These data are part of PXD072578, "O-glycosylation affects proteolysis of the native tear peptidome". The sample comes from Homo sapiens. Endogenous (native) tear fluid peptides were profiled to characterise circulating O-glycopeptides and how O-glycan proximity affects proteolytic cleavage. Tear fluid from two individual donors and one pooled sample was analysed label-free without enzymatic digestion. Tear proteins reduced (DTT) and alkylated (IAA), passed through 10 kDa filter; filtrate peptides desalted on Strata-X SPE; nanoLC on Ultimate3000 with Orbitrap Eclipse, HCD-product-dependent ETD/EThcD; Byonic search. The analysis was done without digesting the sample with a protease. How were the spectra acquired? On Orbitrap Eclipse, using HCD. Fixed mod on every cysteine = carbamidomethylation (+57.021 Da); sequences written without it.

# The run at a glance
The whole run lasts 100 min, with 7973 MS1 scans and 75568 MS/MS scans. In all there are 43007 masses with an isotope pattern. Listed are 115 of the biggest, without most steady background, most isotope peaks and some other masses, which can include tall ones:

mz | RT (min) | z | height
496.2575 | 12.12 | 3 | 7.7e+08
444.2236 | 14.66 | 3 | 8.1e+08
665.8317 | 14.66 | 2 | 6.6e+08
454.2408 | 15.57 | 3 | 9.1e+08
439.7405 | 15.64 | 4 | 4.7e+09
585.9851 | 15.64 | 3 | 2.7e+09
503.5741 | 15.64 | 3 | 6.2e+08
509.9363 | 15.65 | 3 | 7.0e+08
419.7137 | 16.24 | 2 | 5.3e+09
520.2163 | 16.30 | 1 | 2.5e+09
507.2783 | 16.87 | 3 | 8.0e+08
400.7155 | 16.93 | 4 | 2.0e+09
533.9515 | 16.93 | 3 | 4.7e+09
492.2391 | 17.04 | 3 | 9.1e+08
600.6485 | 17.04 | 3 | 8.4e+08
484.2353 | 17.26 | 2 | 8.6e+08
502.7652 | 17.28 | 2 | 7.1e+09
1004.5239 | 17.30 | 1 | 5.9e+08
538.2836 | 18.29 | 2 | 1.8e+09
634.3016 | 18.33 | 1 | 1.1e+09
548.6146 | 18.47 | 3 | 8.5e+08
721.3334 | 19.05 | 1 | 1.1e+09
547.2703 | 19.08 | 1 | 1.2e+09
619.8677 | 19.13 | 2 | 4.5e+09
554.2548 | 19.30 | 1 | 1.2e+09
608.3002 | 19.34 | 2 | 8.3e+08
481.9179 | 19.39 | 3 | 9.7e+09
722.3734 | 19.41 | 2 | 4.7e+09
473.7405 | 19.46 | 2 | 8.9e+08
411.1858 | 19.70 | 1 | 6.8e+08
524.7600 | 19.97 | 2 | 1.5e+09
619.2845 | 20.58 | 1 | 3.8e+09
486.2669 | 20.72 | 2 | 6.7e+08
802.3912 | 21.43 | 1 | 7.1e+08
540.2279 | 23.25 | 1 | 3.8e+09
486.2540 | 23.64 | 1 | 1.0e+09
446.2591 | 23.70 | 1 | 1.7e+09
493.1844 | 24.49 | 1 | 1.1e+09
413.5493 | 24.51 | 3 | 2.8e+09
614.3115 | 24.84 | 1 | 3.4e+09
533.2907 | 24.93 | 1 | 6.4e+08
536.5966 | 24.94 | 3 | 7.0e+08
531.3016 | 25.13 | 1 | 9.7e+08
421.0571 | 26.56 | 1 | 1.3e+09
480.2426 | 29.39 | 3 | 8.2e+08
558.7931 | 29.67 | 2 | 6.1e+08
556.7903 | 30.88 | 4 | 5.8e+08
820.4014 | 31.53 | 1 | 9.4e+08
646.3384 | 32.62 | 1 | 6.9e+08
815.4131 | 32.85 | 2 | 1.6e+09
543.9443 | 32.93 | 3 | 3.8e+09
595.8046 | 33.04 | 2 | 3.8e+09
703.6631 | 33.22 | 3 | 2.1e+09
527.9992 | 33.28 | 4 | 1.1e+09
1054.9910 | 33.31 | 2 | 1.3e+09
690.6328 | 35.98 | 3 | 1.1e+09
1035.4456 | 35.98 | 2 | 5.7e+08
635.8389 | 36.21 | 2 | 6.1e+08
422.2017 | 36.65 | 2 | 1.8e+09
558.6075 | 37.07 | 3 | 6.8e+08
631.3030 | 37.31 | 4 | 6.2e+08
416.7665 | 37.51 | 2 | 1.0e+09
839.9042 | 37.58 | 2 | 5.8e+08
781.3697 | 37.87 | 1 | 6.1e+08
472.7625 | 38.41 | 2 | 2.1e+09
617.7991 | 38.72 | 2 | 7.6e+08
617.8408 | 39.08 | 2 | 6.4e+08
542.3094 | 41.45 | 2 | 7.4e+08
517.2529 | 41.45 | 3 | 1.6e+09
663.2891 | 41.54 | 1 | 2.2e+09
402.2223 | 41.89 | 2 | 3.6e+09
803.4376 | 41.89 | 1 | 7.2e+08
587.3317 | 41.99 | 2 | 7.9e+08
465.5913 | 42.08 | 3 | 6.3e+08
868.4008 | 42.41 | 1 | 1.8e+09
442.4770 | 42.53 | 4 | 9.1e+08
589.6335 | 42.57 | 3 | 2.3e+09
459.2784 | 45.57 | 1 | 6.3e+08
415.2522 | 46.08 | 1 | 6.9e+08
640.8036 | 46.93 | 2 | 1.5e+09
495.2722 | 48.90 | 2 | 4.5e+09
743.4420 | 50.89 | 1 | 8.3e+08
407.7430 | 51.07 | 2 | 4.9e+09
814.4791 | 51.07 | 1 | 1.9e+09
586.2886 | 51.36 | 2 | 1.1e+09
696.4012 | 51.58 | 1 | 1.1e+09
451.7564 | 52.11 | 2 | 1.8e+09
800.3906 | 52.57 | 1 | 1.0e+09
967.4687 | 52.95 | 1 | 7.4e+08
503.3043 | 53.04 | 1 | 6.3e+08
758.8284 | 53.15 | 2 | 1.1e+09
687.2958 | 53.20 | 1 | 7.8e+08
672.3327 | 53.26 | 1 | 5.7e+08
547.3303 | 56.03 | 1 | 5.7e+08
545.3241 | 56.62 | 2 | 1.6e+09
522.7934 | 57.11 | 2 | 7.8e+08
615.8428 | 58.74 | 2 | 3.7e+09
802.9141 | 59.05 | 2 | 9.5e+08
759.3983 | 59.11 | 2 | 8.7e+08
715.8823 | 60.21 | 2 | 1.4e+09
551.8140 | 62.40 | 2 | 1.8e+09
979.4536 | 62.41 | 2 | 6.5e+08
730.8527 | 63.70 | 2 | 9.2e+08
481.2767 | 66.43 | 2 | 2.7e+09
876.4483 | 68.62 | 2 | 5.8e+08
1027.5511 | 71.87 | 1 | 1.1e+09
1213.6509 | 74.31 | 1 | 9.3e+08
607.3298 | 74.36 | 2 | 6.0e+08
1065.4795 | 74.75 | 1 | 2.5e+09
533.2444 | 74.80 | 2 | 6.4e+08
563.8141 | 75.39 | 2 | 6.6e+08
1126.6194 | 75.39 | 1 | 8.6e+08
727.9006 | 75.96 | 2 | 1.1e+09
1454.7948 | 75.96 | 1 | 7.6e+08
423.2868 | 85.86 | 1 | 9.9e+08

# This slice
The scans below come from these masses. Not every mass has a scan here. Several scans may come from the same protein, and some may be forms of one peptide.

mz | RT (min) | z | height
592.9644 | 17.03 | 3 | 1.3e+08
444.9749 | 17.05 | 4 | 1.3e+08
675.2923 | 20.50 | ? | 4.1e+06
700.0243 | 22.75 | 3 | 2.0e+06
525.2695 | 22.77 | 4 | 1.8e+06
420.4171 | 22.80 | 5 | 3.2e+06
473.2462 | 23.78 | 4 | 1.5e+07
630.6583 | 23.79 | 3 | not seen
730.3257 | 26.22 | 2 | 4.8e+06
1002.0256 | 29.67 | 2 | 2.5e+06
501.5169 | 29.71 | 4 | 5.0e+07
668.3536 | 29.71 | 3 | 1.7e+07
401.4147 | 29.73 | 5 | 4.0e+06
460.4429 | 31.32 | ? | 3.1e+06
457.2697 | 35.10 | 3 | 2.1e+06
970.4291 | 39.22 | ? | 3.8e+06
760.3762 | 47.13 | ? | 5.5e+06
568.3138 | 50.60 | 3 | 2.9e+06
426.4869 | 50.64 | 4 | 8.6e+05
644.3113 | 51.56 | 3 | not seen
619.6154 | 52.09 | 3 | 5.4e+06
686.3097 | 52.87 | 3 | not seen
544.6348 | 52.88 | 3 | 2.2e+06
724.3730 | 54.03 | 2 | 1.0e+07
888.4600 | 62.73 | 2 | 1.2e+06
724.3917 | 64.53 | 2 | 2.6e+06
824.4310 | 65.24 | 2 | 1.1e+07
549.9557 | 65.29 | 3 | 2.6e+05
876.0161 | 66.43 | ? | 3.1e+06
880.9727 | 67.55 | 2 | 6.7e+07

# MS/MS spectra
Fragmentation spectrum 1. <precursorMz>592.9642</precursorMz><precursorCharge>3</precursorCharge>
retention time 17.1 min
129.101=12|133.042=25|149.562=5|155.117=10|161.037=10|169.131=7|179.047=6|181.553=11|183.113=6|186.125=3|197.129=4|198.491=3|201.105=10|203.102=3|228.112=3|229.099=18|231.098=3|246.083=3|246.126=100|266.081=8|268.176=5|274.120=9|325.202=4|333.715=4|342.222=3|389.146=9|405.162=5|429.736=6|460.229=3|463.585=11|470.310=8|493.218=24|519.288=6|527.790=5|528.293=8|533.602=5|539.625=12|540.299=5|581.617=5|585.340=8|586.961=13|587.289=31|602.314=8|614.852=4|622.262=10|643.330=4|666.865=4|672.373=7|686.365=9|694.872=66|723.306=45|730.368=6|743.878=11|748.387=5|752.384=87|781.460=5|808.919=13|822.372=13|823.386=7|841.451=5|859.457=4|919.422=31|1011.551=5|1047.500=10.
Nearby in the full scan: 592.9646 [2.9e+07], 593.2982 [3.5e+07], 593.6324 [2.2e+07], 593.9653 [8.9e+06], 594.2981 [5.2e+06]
First choice: CLDGKRKPVTEARSC (prob. 0.99)
Protein: Lactotransferrin (LTF, P02788)
Matched peaks:
133.042  a1+
161.037  y1-H2O+
169.131  int PV-CO
179.047  y1+
197.129  int PV
203.102  int TE-CO
231.098  int TE
246.126  a2+
266.081  y2+
274.120  b2+
342.222  int GKR
389.146  b3+
405.162  y3-NH3+
429.736  b7++
463.585  y12+++
493.218  y4+
519.288  b9-NH3++
527.790  b9++
586.961  p-H2O+++
587.289  p-NH3+++
602.314  y10++
622.262  y5+
686.365  y12-NH3++
694.872  y12++
723.306  y6+
730.368  b6+
743.878  y13-NH3++
752.384  y13++
808.919  y14++
822.372  y7+
919.422  y8+
1047.500  y9+

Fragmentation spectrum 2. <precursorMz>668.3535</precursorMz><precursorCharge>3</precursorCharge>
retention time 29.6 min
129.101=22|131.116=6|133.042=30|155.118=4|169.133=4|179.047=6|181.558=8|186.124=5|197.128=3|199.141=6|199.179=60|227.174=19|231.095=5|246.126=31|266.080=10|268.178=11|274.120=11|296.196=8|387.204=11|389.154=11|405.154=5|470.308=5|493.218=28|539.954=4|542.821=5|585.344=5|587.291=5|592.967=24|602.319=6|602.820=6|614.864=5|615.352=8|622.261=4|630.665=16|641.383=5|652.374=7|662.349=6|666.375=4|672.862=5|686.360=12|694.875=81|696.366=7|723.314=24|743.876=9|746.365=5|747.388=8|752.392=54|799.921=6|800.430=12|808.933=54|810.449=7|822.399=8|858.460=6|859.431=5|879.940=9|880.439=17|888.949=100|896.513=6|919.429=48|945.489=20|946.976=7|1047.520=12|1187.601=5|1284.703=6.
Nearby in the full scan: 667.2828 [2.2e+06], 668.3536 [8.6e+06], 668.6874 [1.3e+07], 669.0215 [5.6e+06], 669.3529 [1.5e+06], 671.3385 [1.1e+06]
Compared with scan 1, the neutral mass is about 226.17 Da heavier. Shared peaks include that scan's y5+, y6+, y8+, y9+, y10++, y12++, y13++ and y14++. Shifted by that mass, divided by the ion's charge: scan 1's b7++ to 542.821 (b9++ here).
First choice: LLCLDGKRKPVTEARSC (prob. 0.99)
Protein: Lactotransferrin (LTF, P02788)
Matched peaks:
133.042  imm C(cam)
169.133  int PV-CO
179.047  y1+
186.124  int GK
197.128  int PV
199.179  a2+
227.174  b2+
246.126  int LC-CO
266.080  y2+
274.120  int LC
387.204  b3+
405.154  y3-NH3+
493.218  y4+
542.821  b9++
592.967  y15+++
602.319  y10++
602.820  y10++ isotope
622.261  y5+
630.665  y16+++
662.349  p-H2O+++
666.375  y11++
686.360  y12-NH3++
694.875  y12++
723.314  y6+
743.876  y13-NH3++
752.392  y13++
799.921  y14-H2O++
800.430  b7+
808.933  y14++
879.940  y15-H2O++
880.439  y15-NH3++
888.949  y15++
919.429  y8+
945.489  y16++
1047.520  y9+

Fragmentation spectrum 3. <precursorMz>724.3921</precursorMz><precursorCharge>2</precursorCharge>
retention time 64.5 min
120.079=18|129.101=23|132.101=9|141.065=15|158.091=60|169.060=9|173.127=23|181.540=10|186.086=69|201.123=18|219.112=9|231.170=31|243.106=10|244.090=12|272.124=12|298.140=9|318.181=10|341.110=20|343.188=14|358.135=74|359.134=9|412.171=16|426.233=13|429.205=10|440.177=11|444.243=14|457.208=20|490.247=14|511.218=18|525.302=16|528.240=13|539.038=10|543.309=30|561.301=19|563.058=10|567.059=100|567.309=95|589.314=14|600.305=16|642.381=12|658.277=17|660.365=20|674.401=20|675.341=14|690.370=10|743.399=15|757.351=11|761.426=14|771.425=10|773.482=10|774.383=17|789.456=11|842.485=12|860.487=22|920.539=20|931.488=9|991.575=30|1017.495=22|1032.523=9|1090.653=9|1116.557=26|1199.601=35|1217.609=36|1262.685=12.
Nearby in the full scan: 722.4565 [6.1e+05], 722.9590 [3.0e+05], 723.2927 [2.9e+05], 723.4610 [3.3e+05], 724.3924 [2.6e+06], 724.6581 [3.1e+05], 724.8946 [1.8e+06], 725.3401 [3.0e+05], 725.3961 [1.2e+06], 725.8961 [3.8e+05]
First choice: NAGDVAFVKDVTVL (prob. 0.99)
Protein: Lactotransferrin (LTF, P02788)
Matched peaks:
120.079  imm F
132.101  y1+
158.091  a2+
169.060  b2-NH3+
173.127  int VT-CO
186.086  b2+
201.123  int VT
219.112  int AF
231.170  y2+
243.106  b3+
244.090  int AGD
272.124  int GDV
318.181  int VAF
341.110  b4-NH3+
358.135  b4+
429.205  a5+
440.177  b5-NH3+
444.243  int KDVT
457.208  b5+
511.218  b6-NH3+
528.240  b6+
600.305  b12-H2O++
658.277  b7-NH3+
674.401  y6+
757.351  b8-NH3+
773.482  y7+
774.383  b8+
920.539  y8+
991.575  y9+
1017.495  b10+
1090.653  y10+
1116.557  b11+
1199.601  b12-H2O+
1217.609  b12+
1262.685  y12+

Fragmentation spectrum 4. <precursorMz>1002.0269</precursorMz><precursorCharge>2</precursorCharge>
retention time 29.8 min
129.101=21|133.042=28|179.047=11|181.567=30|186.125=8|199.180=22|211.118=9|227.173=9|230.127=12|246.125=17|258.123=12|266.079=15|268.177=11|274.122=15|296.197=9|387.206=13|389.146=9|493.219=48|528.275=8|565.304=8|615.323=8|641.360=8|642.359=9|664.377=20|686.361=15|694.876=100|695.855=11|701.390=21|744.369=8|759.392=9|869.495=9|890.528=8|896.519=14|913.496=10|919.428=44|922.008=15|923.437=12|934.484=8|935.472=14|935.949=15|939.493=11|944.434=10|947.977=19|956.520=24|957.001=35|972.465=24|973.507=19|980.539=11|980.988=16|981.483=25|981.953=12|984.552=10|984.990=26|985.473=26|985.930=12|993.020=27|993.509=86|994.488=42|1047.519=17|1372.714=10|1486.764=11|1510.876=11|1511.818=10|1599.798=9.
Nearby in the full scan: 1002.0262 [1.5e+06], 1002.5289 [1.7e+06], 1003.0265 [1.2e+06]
Same neutral mass as scan 2, at another charge and at about the same time. Recurring here: scan 2's b2+, b3+, y1+, y2+, y4+, y8+, y9+ and y12++.
First choice: LLCLDGKRKPVTEARSC (prob. 0.99)
Protein: Lactotransferrin (LTF, P02788)
Matched peaks:
133.042  imm C(cam)
179.047  y1+
186.125  int GK
199.180  a2+
227.173  b2+
246.125  int LC-CO
266.079  y2+
274.122  int LC
387.206  b3+
389.146  int CLD
493.219  y4+
615.323  b5+
686.361  y12-NH3++
694.876  y12++
869.495  b15++
919.428  y8+
939.493  b8-NH3+
956.520  b8+
993.020  p-H2O++
993.509  p-NH3++
1047.519  y9+
1486.764  y13-NH3+
1599.798  y14-NH3+

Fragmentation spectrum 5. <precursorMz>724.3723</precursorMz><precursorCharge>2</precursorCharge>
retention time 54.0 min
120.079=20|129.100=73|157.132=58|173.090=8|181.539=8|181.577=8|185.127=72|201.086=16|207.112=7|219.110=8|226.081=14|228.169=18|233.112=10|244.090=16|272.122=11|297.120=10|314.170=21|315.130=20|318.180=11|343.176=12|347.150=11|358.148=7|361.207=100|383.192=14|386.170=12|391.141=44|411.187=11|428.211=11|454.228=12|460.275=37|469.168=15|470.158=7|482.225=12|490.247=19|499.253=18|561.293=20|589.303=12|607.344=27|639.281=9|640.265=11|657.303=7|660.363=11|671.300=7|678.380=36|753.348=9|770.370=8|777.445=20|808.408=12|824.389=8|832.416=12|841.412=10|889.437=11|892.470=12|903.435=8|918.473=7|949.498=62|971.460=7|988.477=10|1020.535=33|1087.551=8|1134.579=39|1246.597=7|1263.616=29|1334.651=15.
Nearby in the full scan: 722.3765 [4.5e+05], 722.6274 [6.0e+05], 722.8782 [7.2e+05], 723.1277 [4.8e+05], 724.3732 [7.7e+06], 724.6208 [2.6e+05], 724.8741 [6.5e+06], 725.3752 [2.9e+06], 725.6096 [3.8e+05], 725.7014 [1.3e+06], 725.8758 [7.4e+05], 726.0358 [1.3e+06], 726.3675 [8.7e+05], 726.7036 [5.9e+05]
First choice: LAENAGDVAFVKDV (prob. 0.99)
Protein: Lactotransferrin (LTF, P02788)
Matched peaks:
120.079  imm F
157.132  a2+
173.090  int AE-CO
185.127  b2+
201.086  int AE
219.110  int AF
226.081  int EN-H2O
228.169  int VK
233.112  y2+
244.090  int EN
272.122  int GDV
297.120  int AEN-H2O
314.170  b3+
315.130  int AEN
318.180  int VAF
361.207  y3+
411.187  b4-NH3+
428.211  b4+
460.275  y4+
482.225  b5-NH3+
499.253  b5+
607.344  y5+
660.363  y6-H2O+
671.300  b7+
678.380  y6+
753.348  b8-NH3+
770.370  b8+
777.445  y7+
824.389  b9-NH3+
841.412  b9+
892.470  y8+
949.498  y9+
971.460  b10-NH3+
988.477  b10+
1020.535  y10+
1087.551  b11+
1134.579  y11+
1246.597  y12-NH3+
1263.616  y12+
1334.651  y13+

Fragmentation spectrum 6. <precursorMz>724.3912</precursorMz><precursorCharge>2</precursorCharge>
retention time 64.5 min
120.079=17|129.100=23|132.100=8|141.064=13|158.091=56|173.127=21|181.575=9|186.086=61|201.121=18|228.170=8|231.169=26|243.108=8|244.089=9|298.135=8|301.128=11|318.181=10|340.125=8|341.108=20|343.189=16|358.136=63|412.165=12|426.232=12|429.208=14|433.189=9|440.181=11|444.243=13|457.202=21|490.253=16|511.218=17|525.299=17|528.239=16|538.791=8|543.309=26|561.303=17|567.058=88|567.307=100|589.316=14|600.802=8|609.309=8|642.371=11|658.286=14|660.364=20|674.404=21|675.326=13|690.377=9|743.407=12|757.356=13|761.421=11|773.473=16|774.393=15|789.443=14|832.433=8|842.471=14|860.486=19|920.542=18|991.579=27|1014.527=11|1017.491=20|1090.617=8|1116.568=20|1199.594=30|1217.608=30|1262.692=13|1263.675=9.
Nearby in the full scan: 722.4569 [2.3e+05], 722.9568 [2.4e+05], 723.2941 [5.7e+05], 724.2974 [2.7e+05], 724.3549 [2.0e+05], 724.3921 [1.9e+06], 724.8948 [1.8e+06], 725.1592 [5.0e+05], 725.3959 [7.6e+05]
The same precursor as scan 3 and at about the same time. The peaks in common include that scan's b12+, y1+, y2+, y6+, y7+, y8+, y9+ and y12+.
First choice: NAGDVAFVKDVTVL (prob. 0.99)
Protein: Lactotransferrin (LTF, P02788)
Matched peaks:
120.079  imm F
132.100  y1+
158.091  a2+
173.127  int VT-CO
186.086  b2+
201.121  int VT
228.170  int VK
231.169  y2+
243.108  b3+
318.181  int VAF
340.125  b4-H2O+
341.108  b4-NH3+
358.136  b4+
429.208  a5+
440.181  b5-NH3+
444.243  int KDVT
457.202  b5+
511.218  b6-NH3+
528.239  b6+
600.802  b12-NH3++
609.309  b12++
658.286  b7-NH3+
674.404  y6+
757.356  b8-NH3+
773.473  y7+
920.542  y8+
991.579  y9+
1017.491  b10+
1116.568  b11+
1199.594  b12-H2O+
1217.608  b12+
1262.692  y12+

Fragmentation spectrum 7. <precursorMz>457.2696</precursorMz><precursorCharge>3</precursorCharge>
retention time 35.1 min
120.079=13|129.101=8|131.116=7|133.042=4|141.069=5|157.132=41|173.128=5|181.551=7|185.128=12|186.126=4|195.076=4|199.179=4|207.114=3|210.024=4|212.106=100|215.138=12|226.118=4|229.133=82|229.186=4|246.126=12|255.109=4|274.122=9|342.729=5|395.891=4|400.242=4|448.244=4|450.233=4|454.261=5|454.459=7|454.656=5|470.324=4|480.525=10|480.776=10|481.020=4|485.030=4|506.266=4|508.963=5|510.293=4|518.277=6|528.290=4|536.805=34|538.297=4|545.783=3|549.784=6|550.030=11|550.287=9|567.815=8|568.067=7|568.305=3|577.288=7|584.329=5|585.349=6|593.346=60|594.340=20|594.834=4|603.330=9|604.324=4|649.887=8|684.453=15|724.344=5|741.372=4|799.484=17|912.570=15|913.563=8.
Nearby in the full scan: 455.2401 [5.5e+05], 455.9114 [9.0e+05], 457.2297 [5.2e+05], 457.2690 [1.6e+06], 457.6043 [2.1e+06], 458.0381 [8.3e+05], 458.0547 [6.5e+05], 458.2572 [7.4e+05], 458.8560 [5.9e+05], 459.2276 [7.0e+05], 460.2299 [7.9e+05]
First choice: ALLCLDGKRKPV (prob. 0.99)
Protein: Lactotransferrin (LTF, P02788)
Matched peaks:
133.042  imm C(cam)
157.132  a2+
185.128  b2+
215.138  y2+
342.729  y6++
400.242  y7++
470.324  int GKRK
528.290  y9-NH3++
536.805  y9++
584.329  y10-H2O++
593.346  y10++
649.887  y11++
684.453  y6+
799.484  y7+
912.570  y8+

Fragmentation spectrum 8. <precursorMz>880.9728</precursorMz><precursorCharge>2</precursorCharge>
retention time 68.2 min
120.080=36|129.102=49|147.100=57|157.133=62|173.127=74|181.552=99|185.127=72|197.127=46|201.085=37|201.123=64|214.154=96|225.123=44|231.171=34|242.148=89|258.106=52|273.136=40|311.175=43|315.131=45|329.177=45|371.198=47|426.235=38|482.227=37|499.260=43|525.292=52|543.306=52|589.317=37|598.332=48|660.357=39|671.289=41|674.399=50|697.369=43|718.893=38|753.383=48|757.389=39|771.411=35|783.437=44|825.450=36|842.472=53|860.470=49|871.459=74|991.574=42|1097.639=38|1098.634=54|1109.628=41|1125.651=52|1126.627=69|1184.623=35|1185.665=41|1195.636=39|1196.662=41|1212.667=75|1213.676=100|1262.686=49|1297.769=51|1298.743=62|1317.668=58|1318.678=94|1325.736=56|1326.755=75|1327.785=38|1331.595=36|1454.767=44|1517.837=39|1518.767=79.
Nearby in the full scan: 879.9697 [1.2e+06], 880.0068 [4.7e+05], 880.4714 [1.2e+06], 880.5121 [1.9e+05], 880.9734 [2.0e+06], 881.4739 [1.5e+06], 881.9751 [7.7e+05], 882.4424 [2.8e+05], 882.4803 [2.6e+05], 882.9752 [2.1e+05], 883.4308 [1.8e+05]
Against scan 3, the neutral mass is about 313.16 Da heavier. The peaks in common include that scan's y2+, y6+, y9+ and y12+. Moved by the same mass: that scan's b2+ to 499.260 (b5+ here), b4+ to 671.289 (b7+ here).
First choice: LAENAGDVAFVKDVTVL (prob. 0.90)
Protein: Lactotransferrin (LTF, P02788)
Matched peaks:
120.080  imm F
157.133  a2+
185.127  b2+
231.171  y2+
482.227  b5-NH3+
499.260  b5+
671.289  b7+
674.399  y6+
757.389  b15-NH3++
991.574  y9+
1262.686  y12+

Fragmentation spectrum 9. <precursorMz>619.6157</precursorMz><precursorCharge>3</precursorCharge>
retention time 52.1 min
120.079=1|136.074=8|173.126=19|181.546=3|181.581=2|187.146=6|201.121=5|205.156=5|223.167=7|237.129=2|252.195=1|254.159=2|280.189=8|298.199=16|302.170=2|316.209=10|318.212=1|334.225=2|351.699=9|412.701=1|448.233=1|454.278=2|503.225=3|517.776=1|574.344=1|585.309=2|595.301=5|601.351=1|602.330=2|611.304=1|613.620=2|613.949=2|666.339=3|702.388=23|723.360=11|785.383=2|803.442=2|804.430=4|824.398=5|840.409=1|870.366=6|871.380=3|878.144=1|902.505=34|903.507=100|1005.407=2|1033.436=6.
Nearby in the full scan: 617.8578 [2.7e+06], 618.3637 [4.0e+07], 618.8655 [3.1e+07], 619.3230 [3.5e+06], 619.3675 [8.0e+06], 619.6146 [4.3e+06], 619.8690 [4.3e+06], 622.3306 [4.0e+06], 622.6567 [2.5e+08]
First choice: SNERYYGYTGAFRCL (prob. 0.90)
Protein: Lactotransferrin (LTF, P02788)
Matched peaks:
120.079  imm F
136.074  imm Y
448.233  y3+
595.301  y4+
666.339  y5+
723.360  y6+
870.366  b7+
1033.436  b8+

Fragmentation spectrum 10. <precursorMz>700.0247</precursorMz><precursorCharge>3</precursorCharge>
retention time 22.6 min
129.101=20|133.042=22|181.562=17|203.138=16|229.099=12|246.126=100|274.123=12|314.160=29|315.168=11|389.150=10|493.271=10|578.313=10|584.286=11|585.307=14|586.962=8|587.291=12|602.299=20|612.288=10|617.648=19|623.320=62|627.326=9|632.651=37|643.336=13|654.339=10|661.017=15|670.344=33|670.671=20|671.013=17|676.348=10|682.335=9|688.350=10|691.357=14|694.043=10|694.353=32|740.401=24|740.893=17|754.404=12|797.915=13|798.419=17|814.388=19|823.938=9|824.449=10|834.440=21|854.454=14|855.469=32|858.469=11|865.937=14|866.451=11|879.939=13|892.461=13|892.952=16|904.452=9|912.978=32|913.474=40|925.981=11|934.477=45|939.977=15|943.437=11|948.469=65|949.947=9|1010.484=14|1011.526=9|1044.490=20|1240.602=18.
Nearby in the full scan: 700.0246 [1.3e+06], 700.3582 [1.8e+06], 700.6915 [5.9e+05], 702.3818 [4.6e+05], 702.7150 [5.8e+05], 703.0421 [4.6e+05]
Against scan 1, this peptide measures about 321.18 Da heavier. The peaks in common include scan 1's b2+ and b3+. Moved by the same mass, divided by the ion's charge: scan 1's y4+ to 814.388 (y7+ here), y5+ to 943.437 (y8+ here), y6+ to 1044.490 (y9+ here), y8+ to 1240.602 (y11+ here), y12++ to 855.469 (y15++ here).
First choice: CLDGKRKPVTEARSCHLA (prob. 0.90)
Protein: Lactotransferrin (LTF, P02788)
Matched peaks:
133.042  a1+
203.138  y2+
246.126  a2+
274.123  b2+
389.150  b3+
578.313  b10++
612.288  y11-NH3++
676.348  y12-NH3++
694.353  p-NH3+++
754.404  y13-NH3++
814.388  y7+
855.469  y15++
858.469  b7+
879.939  b15++
904.452  y16-NH3++
912.978  y16++
913.474  y16++ isotope
943.437  y8+
948.469  b16++
1044.490  y9+
1240.602  y11+

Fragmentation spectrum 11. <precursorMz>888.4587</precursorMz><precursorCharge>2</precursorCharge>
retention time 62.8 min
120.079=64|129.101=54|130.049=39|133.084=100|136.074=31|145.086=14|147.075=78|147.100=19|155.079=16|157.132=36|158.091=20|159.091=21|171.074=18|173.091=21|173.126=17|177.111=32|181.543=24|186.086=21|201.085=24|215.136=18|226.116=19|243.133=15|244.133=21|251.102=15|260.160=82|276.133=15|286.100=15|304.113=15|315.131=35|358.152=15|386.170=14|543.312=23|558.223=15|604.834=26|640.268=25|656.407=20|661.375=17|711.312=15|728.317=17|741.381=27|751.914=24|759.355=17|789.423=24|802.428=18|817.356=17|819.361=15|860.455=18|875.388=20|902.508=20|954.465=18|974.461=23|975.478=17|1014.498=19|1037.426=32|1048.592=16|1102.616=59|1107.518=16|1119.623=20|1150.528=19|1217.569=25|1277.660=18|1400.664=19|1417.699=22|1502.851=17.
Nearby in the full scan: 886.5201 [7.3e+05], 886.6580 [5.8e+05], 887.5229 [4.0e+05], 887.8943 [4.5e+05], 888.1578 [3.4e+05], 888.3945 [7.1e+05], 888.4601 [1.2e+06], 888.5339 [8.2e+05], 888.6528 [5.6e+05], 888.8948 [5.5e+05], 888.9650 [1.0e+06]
First choice: AENAGDVAFVKDVTVLQ (prob. 0.99)
Protein: Lactotransferrin (LTF, P02788)
Matched peaks:
120.079  imm F
130.049  y1-NH3+
147.075  y1+
173.091  a2+
201.085  b2+
243.133  y2-NH3+
260.160  y2+
315.131  b3+
386.170  b4+
558.223  b6+
640.268  b7-NH3+
728.317  b8+
875.388  b9+
974.461  b10+
1048.592  y9+
1102.616  y10-NH3+
1119.623  y10+
1217.569  b12+
1400.664  b14-NH3+
1417.699  b14+

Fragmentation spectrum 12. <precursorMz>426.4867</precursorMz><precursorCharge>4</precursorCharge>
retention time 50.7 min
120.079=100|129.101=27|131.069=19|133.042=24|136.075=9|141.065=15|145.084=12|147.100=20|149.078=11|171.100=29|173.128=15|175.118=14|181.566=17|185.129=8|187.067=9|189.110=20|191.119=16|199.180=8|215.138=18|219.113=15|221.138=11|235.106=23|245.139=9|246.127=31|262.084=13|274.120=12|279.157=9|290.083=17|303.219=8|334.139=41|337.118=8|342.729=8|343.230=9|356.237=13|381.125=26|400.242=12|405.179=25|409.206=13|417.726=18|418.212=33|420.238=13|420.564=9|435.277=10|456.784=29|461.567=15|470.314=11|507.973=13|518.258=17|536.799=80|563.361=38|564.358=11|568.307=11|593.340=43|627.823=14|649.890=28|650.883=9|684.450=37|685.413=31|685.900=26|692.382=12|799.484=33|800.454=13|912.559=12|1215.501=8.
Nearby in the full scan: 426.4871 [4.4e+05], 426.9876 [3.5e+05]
Compared with scan 7, the neutral mass is about 333.13 Da heavier. Shared peaks include that scan's y6+, y6++, y7+, y7++, y8+, y9++, y10++ and y11++. Moved by the same mass: scan 7's b2+ to 518.258 (b5+ here).
First choice: ADFALLCLDGKRKPV (prob. 0.99)
Protein: Lactotransferrin (LTF, P02788)
Matched peaks:
120.079  imm F
133.042  imm C(cam)
185.129  int AL
191.119  int FA-CO
215.138  y2+
219.113  int FA
246.127  int LC-CO
274.120  int LC
334.139  b3+
342.729  y6++
343.230  y3+
400.242  y7++
405.179  b4+
456.784  y8++
518.258  b5+
536.799  y9++
593.340  y10++
649.890  y11++
684.450  y6+
799.484  y7+
912.559  y8+

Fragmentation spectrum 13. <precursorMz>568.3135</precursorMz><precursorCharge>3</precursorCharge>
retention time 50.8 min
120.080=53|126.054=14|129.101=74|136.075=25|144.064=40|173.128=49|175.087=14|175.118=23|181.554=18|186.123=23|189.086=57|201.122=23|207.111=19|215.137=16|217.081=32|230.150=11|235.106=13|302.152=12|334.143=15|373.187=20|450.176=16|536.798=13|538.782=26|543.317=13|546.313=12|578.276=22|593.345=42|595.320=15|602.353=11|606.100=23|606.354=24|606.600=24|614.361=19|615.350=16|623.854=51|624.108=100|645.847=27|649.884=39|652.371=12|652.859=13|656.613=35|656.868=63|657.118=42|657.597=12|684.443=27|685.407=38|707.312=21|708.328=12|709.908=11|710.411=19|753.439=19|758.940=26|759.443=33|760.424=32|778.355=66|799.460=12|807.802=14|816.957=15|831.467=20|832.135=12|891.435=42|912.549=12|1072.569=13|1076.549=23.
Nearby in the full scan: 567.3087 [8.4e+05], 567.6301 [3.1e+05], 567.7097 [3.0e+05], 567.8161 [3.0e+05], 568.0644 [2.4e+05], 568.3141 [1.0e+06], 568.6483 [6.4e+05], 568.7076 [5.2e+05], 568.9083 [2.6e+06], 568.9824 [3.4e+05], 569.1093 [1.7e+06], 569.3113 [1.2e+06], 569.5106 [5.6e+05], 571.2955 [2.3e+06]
The same neutral mass as scan 12, at another charge and at about the same time. Recurring here: scan 12's b3+, y2+, y6+, y8+, y9++, y10++ and y11++.
First choice: ADFALLCLDGKRKPV (prob. 0.99)
Protein: Lactotransferrin (LTF, P02788)
Matched peaks:
120.080  imm F
215.137  y2+
334.143  b3+
536.798  y9++
593.345  y10++
649.884  y11++
684.443  y6+
685.407  y12++
758.940  y13++
759.443  y13++ isotope
912.549  y8+

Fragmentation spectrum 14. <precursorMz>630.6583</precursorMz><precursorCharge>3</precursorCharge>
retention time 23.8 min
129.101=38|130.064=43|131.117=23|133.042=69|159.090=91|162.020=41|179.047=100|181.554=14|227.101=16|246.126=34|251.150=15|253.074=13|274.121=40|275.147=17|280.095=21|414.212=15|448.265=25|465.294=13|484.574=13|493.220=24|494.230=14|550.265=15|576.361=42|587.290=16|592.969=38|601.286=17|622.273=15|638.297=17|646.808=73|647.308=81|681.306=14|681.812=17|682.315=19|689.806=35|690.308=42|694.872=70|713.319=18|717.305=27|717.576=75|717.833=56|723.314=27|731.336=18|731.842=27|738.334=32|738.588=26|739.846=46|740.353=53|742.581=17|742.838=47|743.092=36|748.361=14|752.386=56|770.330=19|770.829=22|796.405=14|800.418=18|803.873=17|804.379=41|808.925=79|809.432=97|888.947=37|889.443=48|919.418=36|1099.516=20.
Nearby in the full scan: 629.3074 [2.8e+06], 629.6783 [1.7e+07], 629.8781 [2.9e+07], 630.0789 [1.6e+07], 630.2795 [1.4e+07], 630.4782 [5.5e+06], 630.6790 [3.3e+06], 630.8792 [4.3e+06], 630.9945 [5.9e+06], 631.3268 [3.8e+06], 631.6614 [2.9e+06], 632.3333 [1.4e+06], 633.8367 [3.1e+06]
Compared with scan 1, the neutral mass is about 113.08 Da heavier. Recurring here: scan 1's y1+, y4+, y5+, y6+, y8+, y12++, y13++ and y14++.
First choice: LCLDGKRKPVTEARSC (prob. 0.99)
Protein: Lactotransferrin (LTF, P02788)
Matched peaks:
133.042  imm C(cam)
179.047  y1+
246.126  a2+
274.121  b2+
493.220  y4+
592.969  y15+++
622.273  y5+
694.872  y12++
723.314  y6+
752.386  y13++
800.418  y14-NH3++
804.379  y7-H2O+
808.925  y14++
809.432  y14++ isotope
888.947  y15++
889.443  y15++ isotope
919.418  y8+

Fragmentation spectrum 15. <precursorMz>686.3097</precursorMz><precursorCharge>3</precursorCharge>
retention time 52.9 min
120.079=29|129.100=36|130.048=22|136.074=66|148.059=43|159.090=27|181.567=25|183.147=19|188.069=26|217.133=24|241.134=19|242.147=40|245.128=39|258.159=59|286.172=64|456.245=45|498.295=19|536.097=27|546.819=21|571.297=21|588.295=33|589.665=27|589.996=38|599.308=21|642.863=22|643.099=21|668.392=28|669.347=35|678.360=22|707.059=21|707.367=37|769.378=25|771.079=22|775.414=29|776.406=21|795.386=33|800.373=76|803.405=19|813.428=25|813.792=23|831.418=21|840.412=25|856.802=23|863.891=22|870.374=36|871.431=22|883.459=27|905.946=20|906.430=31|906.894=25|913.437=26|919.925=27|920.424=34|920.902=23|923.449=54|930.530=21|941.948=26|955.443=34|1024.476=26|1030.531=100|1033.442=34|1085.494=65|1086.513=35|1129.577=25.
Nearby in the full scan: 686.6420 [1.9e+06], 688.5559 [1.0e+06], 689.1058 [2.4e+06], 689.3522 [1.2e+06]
Relative to scan 9, this peptide measures about 200.08 Da heavier. Shared peaks include scan 9's b7+ and b8+. Shifted by that mass: that scan's y4+ to 795.386 (y6+ here), y6+ to 923.449 (y8+ here).
First choice: SNERYYGYTGAFRCLAE (prob. 0.90)
Protein: Lactotransferrin (LTF, P02788)
Matched peaks:
120.079  imm F
130.048  y1-H2O+
136.074  imm Y
148.059  y1+
795.386  y6+
863.891  y14++
870.374  b7+
906.430  y8-NH3+
919.925  b15++
920.424  b15++ isotope
923.449  y8+
955.443  b16++
1024.476  y9+
1033.442  b8+

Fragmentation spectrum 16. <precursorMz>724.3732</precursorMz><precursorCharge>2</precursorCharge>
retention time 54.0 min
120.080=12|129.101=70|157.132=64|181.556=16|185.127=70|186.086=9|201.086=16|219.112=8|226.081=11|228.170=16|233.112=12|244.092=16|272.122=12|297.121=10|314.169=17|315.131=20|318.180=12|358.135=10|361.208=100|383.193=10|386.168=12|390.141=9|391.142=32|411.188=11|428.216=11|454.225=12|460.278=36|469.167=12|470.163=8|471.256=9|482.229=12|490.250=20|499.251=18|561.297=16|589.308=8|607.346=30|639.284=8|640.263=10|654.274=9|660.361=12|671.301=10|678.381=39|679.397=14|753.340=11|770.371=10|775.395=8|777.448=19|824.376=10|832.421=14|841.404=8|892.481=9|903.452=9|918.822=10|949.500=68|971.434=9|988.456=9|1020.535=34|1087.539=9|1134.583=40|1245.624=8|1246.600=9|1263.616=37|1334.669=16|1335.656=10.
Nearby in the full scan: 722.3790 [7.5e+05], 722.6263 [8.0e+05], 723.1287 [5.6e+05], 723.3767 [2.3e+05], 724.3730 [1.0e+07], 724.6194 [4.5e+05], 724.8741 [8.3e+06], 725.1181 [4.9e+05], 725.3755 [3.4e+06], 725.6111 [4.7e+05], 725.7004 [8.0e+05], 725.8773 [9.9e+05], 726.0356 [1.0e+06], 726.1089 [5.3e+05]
The same precursor as scan 5 and at about the same time. Recurring here: that scan's y6+, y7+, y8+, y9+, y10+, y11+, y12+ and y13+.
First choice: LAENAGDVAFVKDV (prob. 0.99)
Protein: Lactotransferrin (LTF, P02788)
Matched peaks:
120.080  imm F
157.132  a2+
185.127  b2+
186.086  int NA
201.086  int AE
219.112  int AF
226.081  int EN-H2O
228.170  int VK
233.112  y2+
244.092  int EN
272.122  int GDV
297.121  int AEN-H2O
314.169  b3+
315.131  int AEN
318.180  int VAF
358.135  int NAGD
361.208  y3+
386.168  int AENA
411.188  b4-NH3+
428.216  b4+
460.278  y4+
471.256  a5+
482.229  b5-NH3+
499.251  b5+
607.346  y5+
654.274  b7-NH3+
660.361  y6-H2O+
671.301  b7+
678.381  y6+
753.340  b8-NH3+
770.371  b8+
777.448  y7+
824.376  b9-NH3+
841.404  b9+
892.481  y8+
949.500  y9+
971.434  b10-NH3+
988.456  b10+
1020.535  y10+
1087.539  b11+
1134.583  y11+
1245.624  y12-H2O+
1246.600  y12-NH3+
1263.616  y12+
1334.669  y13+

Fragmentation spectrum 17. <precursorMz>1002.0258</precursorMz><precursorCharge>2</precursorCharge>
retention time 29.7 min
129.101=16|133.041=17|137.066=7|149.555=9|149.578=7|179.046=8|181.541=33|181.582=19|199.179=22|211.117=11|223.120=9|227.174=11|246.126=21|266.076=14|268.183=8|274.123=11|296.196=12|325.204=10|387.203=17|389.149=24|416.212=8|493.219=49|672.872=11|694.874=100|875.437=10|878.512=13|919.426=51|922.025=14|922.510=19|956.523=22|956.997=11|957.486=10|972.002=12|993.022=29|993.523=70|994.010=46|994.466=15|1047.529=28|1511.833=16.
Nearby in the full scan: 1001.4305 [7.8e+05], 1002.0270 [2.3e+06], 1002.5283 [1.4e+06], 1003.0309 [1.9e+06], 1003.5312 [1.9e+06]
The same neutral mass as scan 2, at another charge and at about the same time. The peaks in common include that scan's b2+, b3+, y1+, y2+, y4+, y8+, y9+ and y12++.
First choice: LLCLDGKRKPVTEARSC (prob. 0.99)
Protein: Lactotransferrin (LTF, P02788)
Matched peaks:
133.041  imm C(cam)
179.046  y1+
199.179  a2+
227.174  b2+
246.126  int LC-CO
266.076  y2+
274.123  int LC
387.203  b3+
389.149  int CLD
493.219  y4+
694.874  y12++
919.426  y8+
956.523  b8+
993.022  p-H2O++
993.523  p-NH3++
1047.529  y9+

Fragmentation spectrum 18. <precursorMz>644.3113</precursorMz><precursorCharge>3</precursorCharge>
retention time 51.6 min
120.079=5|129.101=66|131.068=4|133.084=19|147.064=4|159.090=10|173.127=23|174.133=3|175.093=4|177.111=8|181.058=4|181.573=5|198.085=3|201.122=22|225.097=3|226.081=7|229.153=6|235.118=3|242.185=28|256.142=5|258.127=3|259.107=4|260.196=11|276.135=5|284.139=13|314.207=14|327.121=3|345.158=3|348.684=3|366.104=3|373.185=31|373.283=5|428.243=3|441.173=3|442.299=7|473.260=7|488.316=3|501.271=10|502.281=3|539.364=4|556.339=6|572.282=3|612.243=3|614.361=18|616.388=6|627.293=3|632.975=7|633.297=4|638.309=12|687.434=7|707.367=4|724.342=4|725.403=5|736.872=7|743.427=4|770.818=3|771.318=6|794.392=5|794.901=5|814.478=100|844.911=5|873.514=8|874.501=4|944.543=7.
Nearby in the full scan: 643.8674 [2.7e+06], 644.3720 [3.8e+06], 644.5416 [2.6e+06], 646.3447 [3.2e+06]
First choice: QNTDGNNNEAWAKDLKL (prob. 0.99)
Protein: Lactotransferrin (LTF, P02788)
Matched peaks:
159.090  imm W
225.097  b2-H2O+
226.081  b2-NH3+
242.185  y2-H2O+
260.196  y2+
373.283  y3+
441.173  b4-H2O+
488.316  y4+
612.243  b6-H2O+
616.388  y5+
638.309  p-H2O+++
687.434  y6+
736.872  y13++
770.818  b14-H2O++
771.318  b14-NH3++
794.392  y14++
794.901  y14++ isotope
844.911  y15++
873.514  y7+
944.543  y8+

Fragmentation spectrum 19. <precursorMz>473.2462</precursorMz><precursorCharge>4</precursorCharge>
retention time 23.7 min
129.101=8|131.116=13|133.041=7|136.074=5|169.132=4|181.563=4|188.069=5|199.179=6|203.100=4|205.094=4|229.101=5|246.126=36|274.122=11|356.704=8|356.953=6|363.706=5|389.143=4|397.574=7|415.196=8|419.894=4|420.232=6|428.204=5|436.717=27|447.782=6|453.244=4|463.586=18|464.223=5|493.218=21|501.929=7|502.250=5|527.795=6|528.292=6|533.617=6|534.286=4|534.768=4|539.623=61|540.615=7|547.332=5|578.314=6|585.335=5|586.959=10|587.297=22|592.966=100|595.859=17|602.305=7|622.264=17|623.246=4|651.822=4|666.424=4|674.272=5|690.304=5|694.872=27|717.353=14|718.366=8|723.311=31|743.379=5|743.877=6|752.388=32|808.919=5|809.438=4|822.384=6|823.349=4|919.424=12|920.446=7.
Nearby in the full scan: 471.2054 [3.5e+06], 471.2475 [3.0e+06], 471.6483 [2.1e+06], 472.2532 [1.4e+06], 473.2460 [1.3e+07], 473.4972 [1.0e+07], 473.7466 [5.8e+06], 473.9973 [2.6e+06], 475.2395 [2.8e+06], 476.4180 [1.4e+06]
Same neutral mass as scan 14, in a different charge state and at about the same time. The peaks in common include scan 14's y4+, y5+, y6+, y8+, y12++, y13++, y14++ and y15+++.
First choice: LCLDGKRKPVTEARSC (prob. 0.99)
Protein: Lactotransferrin (LTF, P02788)
Matched peaks:
133.041  imm C(cam)
246.126  a2+
274.122  b2+
463.586  y12+++
493.218  y4+
501.929  y13+++
539.623  y14+++
592.966  y15+++
622.264  y5+
694.872  y12++
723.311  y6+
743.379  y13-H2O++
743.877  y13-NH3++
752.388  y13++
808.919  y14++
822.384  y7+
919.424  y8+

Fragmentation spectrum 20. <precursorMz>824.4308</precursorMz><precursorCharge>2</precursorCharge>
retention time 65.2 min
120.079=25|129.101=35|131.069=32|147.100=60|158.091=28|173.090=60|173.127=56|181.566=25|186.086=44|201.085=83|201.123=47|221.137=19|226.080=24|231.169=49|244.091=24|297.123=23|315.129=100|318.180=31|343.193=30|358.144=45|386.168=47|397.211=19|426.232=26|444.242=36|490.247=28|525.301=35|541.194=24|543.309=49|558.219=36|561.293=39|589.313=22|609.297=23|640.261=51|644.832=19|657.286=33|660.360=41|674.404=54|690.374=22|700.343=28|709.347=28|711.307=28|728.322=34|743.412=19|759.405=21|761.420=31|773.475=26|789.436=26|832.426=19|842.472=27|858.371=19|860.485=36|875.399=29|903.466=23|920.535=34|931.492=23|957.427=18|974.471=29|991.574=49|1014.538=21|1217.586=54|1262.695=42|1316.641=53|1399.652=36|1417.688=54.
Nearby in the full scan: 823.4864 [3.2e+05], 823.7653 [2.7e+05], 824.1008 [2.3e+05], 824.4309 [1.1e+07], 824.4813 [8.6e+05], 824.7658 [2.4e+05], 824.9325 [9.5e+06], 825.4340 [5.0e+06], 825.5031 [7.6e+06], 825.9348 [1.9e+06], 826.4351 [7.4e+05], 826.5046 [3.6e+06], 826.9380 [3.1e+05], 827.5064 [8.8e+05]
Relative to scan 8, the neutral mass is about 113.08 Da lighter. Shared peaks include that scan's y2+, y6+, y9+ and y12+. Shifted by that mass: scan 8's b5+ to 386.168 (b4+ here), b7+ to 558.219 (b6+ here).
First choice: AENAGDVAFVKDVTVL (prob. 0.99)
Protein: Lactotransferrin (LTF, P02788)
Matched peaks:
120.079  imm F
158.091  int NA-CO
173.090  a2+
173.127  int VT-CO
186.086  int NA
201.085  b2+
201.123  int VT
226.080  int EN-H2O
231.169  y2+
244.091  int EN
297.123  b3-H2O+
315.129  b3+
318.180  int VAF
386.168  b4+
444.242  int KDVT
541.194  b6-NH3+
558.219  b6+
609.297  b12++
640.261  b7-NH3+
657.286  b7+
674.404  y6+
700.343  b14-H2O++
709.347  b14++
711.307  b8-NH3+
728.322  b8+
773.475  y7+
858.371  b9-NH3+
875.399  b9+
920.535  y8+
957.427  b10-NH3+
974.471  b10+
991.574  y9+
1217.586  b12+
1262.695  y12+
1316.641  b13+
1417.688  b14+

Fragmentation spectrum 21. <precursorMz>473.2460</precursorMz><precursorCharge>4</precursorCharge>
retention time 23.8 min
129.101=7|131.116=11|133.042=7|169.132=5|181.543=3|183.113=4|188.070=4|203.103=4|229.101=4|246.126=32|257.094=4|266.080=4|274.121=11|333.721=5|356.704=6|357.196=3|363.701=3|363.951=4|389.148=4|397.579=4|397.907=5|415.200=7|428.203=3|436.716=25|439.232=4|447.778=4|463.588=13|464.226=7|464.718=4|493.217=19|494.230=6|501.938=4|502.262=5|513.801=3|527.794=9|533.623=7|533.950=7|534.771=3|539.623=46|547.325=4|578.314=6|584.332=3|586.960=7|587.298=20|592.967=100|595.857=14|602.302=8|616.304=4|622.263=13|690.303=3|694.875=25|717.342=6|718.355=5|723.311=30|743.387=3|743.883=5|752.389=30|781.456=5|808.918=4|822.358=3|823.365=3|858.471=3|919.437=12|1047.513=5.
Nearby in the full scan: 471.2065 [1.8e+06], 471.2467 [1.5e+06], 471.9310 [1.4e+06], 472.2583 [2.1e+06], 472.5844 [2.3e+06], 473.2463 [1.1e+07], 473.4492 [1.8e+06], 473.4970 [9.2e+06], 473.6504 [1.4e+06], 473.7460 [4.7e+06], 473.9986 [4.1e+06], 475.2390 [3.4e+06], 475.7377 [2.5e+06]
The same precursor as scan 19 and at about the same time. Recurring here: scan 19's y8+, y12++, y12+++, y13++, y13+++, y14++, y14+++ and y15+++.
First choice: LCLDGKRKPVTEARSC (prob. 0.99)
Protein: Lactotransferrin (LTF, P02788)
Matched peaks:
133.042  imm C(cam)
246.126  a2+
266.080  y2+
274.121  b2+
389.148  int CLD
463.588  y12+++
493.217  y4+
501.938  y13+++
539.623  y14+++
584.332  b10++
592.967  y15+++
622.263  y5+
694.875  y12++
723.311  y6+
743.387  y13-H2O++
743.883  y13-NH3++
752.389  y13++
808.918  y14++
919.437  y8+
1047.513  y9+

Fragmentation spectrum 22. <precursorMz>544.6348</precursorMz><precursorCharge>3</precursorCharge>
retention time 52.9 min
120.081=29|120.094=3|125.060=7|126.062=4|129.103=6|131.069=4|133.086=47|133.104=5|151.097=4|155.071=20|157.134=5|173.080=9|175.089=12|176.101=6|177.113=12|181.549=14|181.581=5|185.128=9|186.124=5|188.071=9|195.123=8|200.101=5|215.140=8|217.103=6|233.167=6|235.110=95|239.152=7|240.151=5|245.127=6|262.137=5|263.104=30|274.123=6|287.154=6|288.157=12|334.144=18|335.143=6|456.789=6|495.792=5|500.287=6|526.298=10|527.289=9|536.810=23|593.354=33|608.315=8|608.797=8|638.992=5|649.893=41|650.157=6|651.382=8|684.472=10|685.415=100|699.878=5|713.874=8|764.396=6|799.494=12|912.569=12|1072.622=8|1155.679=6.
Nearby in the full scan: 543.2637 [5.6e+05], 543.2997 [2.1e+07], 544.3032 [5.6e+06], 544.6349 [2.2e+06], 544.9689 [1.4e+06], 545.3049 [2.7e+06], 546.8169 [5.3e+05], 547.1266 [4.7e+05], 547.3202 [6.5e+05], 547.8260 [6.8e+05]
Against scan 12, the neutral mass is about 71.04 Da lighter. Recurring here: that scan's y2+, y7+, y8+, y8++, y9++, y10++ and y11++. Moved by the same mass: scan 12's b3+ to 263.104 (b2+ here), b4+ to 334.144 (b3+ here).
First choice: DFALLCLDGKRKPV (prob. 0.99)
Protein: Lactotransferrin (LTF, P02788)
Matched peaks:
120.081  imm F
186.124  int GK
215.140  y2+
235.110  a2+
263.104  b2+
334.144  b3+
456.789  y8++
536.810  y9++
593.354  y10++
649.893  y11++
684.472  y6+
685.415  y12++
799.494  y7+
912.569  y8+
1072.622  y9+

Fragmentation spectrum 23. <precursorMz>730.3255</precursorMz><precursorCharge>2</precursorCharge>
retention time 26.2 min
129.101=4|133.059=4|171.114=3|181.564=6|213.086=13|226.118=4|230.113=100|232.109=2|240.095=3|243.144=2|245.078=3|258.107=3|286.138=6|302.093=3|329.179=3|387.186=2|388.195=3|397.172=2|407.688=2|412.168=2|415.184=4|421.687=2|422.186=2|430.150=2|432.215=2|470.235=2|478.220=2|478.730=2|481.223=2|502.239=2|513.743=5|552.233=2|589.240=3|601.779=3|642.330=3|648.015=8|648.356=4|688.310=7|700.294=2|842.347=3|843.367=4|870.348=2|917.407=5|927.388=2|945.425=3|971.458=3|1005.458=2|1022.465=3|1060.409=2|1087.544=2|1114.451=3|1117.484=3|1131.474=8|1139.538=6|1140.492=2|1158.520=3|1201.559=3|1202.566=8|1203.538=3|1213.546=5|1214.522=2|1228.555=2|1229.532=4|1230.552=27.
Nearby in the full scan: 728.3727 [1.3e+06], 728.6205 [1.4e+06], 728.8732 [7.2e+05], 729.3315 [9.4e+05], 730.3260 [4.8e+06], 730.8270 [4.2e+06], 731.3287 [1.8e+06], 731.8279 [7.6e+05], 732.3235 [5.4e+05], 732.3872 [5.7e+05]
First choice: IGDEQGENKCVPN (prob. 0.99)
Protein: Lactotransferrin (LTF, P02788)
Matched peaks:
133.059  y1+
171.114  b2+
213.086  y2-NH3+
230.113  y2+
240.095  int EQ-H2O
243.144  int NK
245.078  int DE
258.107  int EQ
286.138  b3+
329.179  y3+
387.186  a4+
397.172  b4-H2O+
415.184  b4+
421.687  y7-H2O++
422.186  y7-NH3++
502.239  int NKCV
843.367  y7-NH3+
917.407  y8+
971.458  b9+
1114.451  b10-NH3+
1131.474  b10+
1230.552  b11+

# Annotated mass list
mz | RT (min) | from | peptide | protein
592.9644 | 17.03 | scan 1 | CLDGKRKPVTEARSC | LTF
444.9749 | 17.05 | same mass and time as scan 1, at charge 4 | CLDGKRKPVTEARSC | LTF
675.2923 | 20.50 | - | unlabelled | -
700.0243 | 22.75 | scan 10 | CLDGKRKPVTEARSCHLA | LTF
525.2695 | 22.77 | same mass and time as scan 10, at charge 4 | CLDGKRKPVTEARSCHLA | LTF
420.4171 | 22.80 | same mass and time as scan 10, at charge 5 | CLDGKRKPVTEARSCHLA | LTF
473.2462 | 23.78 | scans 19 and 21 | LCLDGKRKPVTEARSC | LTF
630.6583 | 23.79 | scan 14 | LCLDGKRKPVTEARSC | LTF
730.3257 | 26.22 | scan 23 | IGDEQGENKCVPN | LTF
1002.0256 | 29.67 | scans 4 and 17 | LLCLDGKRKPVTEARSC | LTF
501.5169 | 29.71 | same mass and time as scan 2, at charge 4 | LLCLDGKRKPVTEARSC | LTF
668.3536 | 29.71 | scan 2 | LLCLDGKRKPVTEARSC | LTF
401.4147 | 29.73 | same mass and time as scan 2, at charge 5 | LLCLDGKRKPVTEARSC | LTF
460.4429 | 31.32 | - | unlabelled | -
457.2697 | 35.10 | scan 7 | ALLCLDGKRKPV | LTF
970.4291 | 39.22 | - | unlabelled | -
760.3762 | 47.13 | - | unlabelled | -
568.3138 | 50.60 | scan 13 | ADFALLCLDGKRKPV | LTF
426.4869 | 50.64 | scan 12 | ADFALLCLDGKRKPV | LTF
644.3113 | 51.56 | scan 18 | QNTDGNNNEAWAKDLKL | LTF
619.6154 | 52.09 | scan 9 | SNERYYGYTGAFRCL | LTF
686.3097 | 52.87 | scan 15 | SNERYYGYTGAFRCLAE | LTF
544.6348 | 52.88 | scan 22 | DFALLCLDGKRKPV | LTF
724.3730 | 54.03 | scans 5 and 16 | LAENAGDVAFVKDV | LTF
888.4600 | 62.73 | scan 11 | AENAGDVAFVKDVTVLQ | LTF
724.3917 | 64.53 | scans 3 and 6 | NAGDVAFVKDVTVL | LTF
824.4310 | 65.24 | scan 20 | AENAGDVAFVKDVTVL | LTF
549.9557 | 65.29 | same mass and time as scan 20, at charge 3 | AENAGDVAFVKDVTVL | LTF
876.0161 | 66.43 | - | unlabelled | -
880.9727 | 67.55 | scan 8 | LAENAGDVAFVKDVTVL | LTF

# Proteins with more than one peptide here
- Scans 1, 2, 3, 4, 5, 6, 7, 8, 9, 10, 11, 12, 13, 14, 15, 16, 17, 18, 19, 20, 21, 22 and 23: 16 peptides of Lactotransferrin (LTF, P02788). These scans cover residues 527-611 of its 710 residues.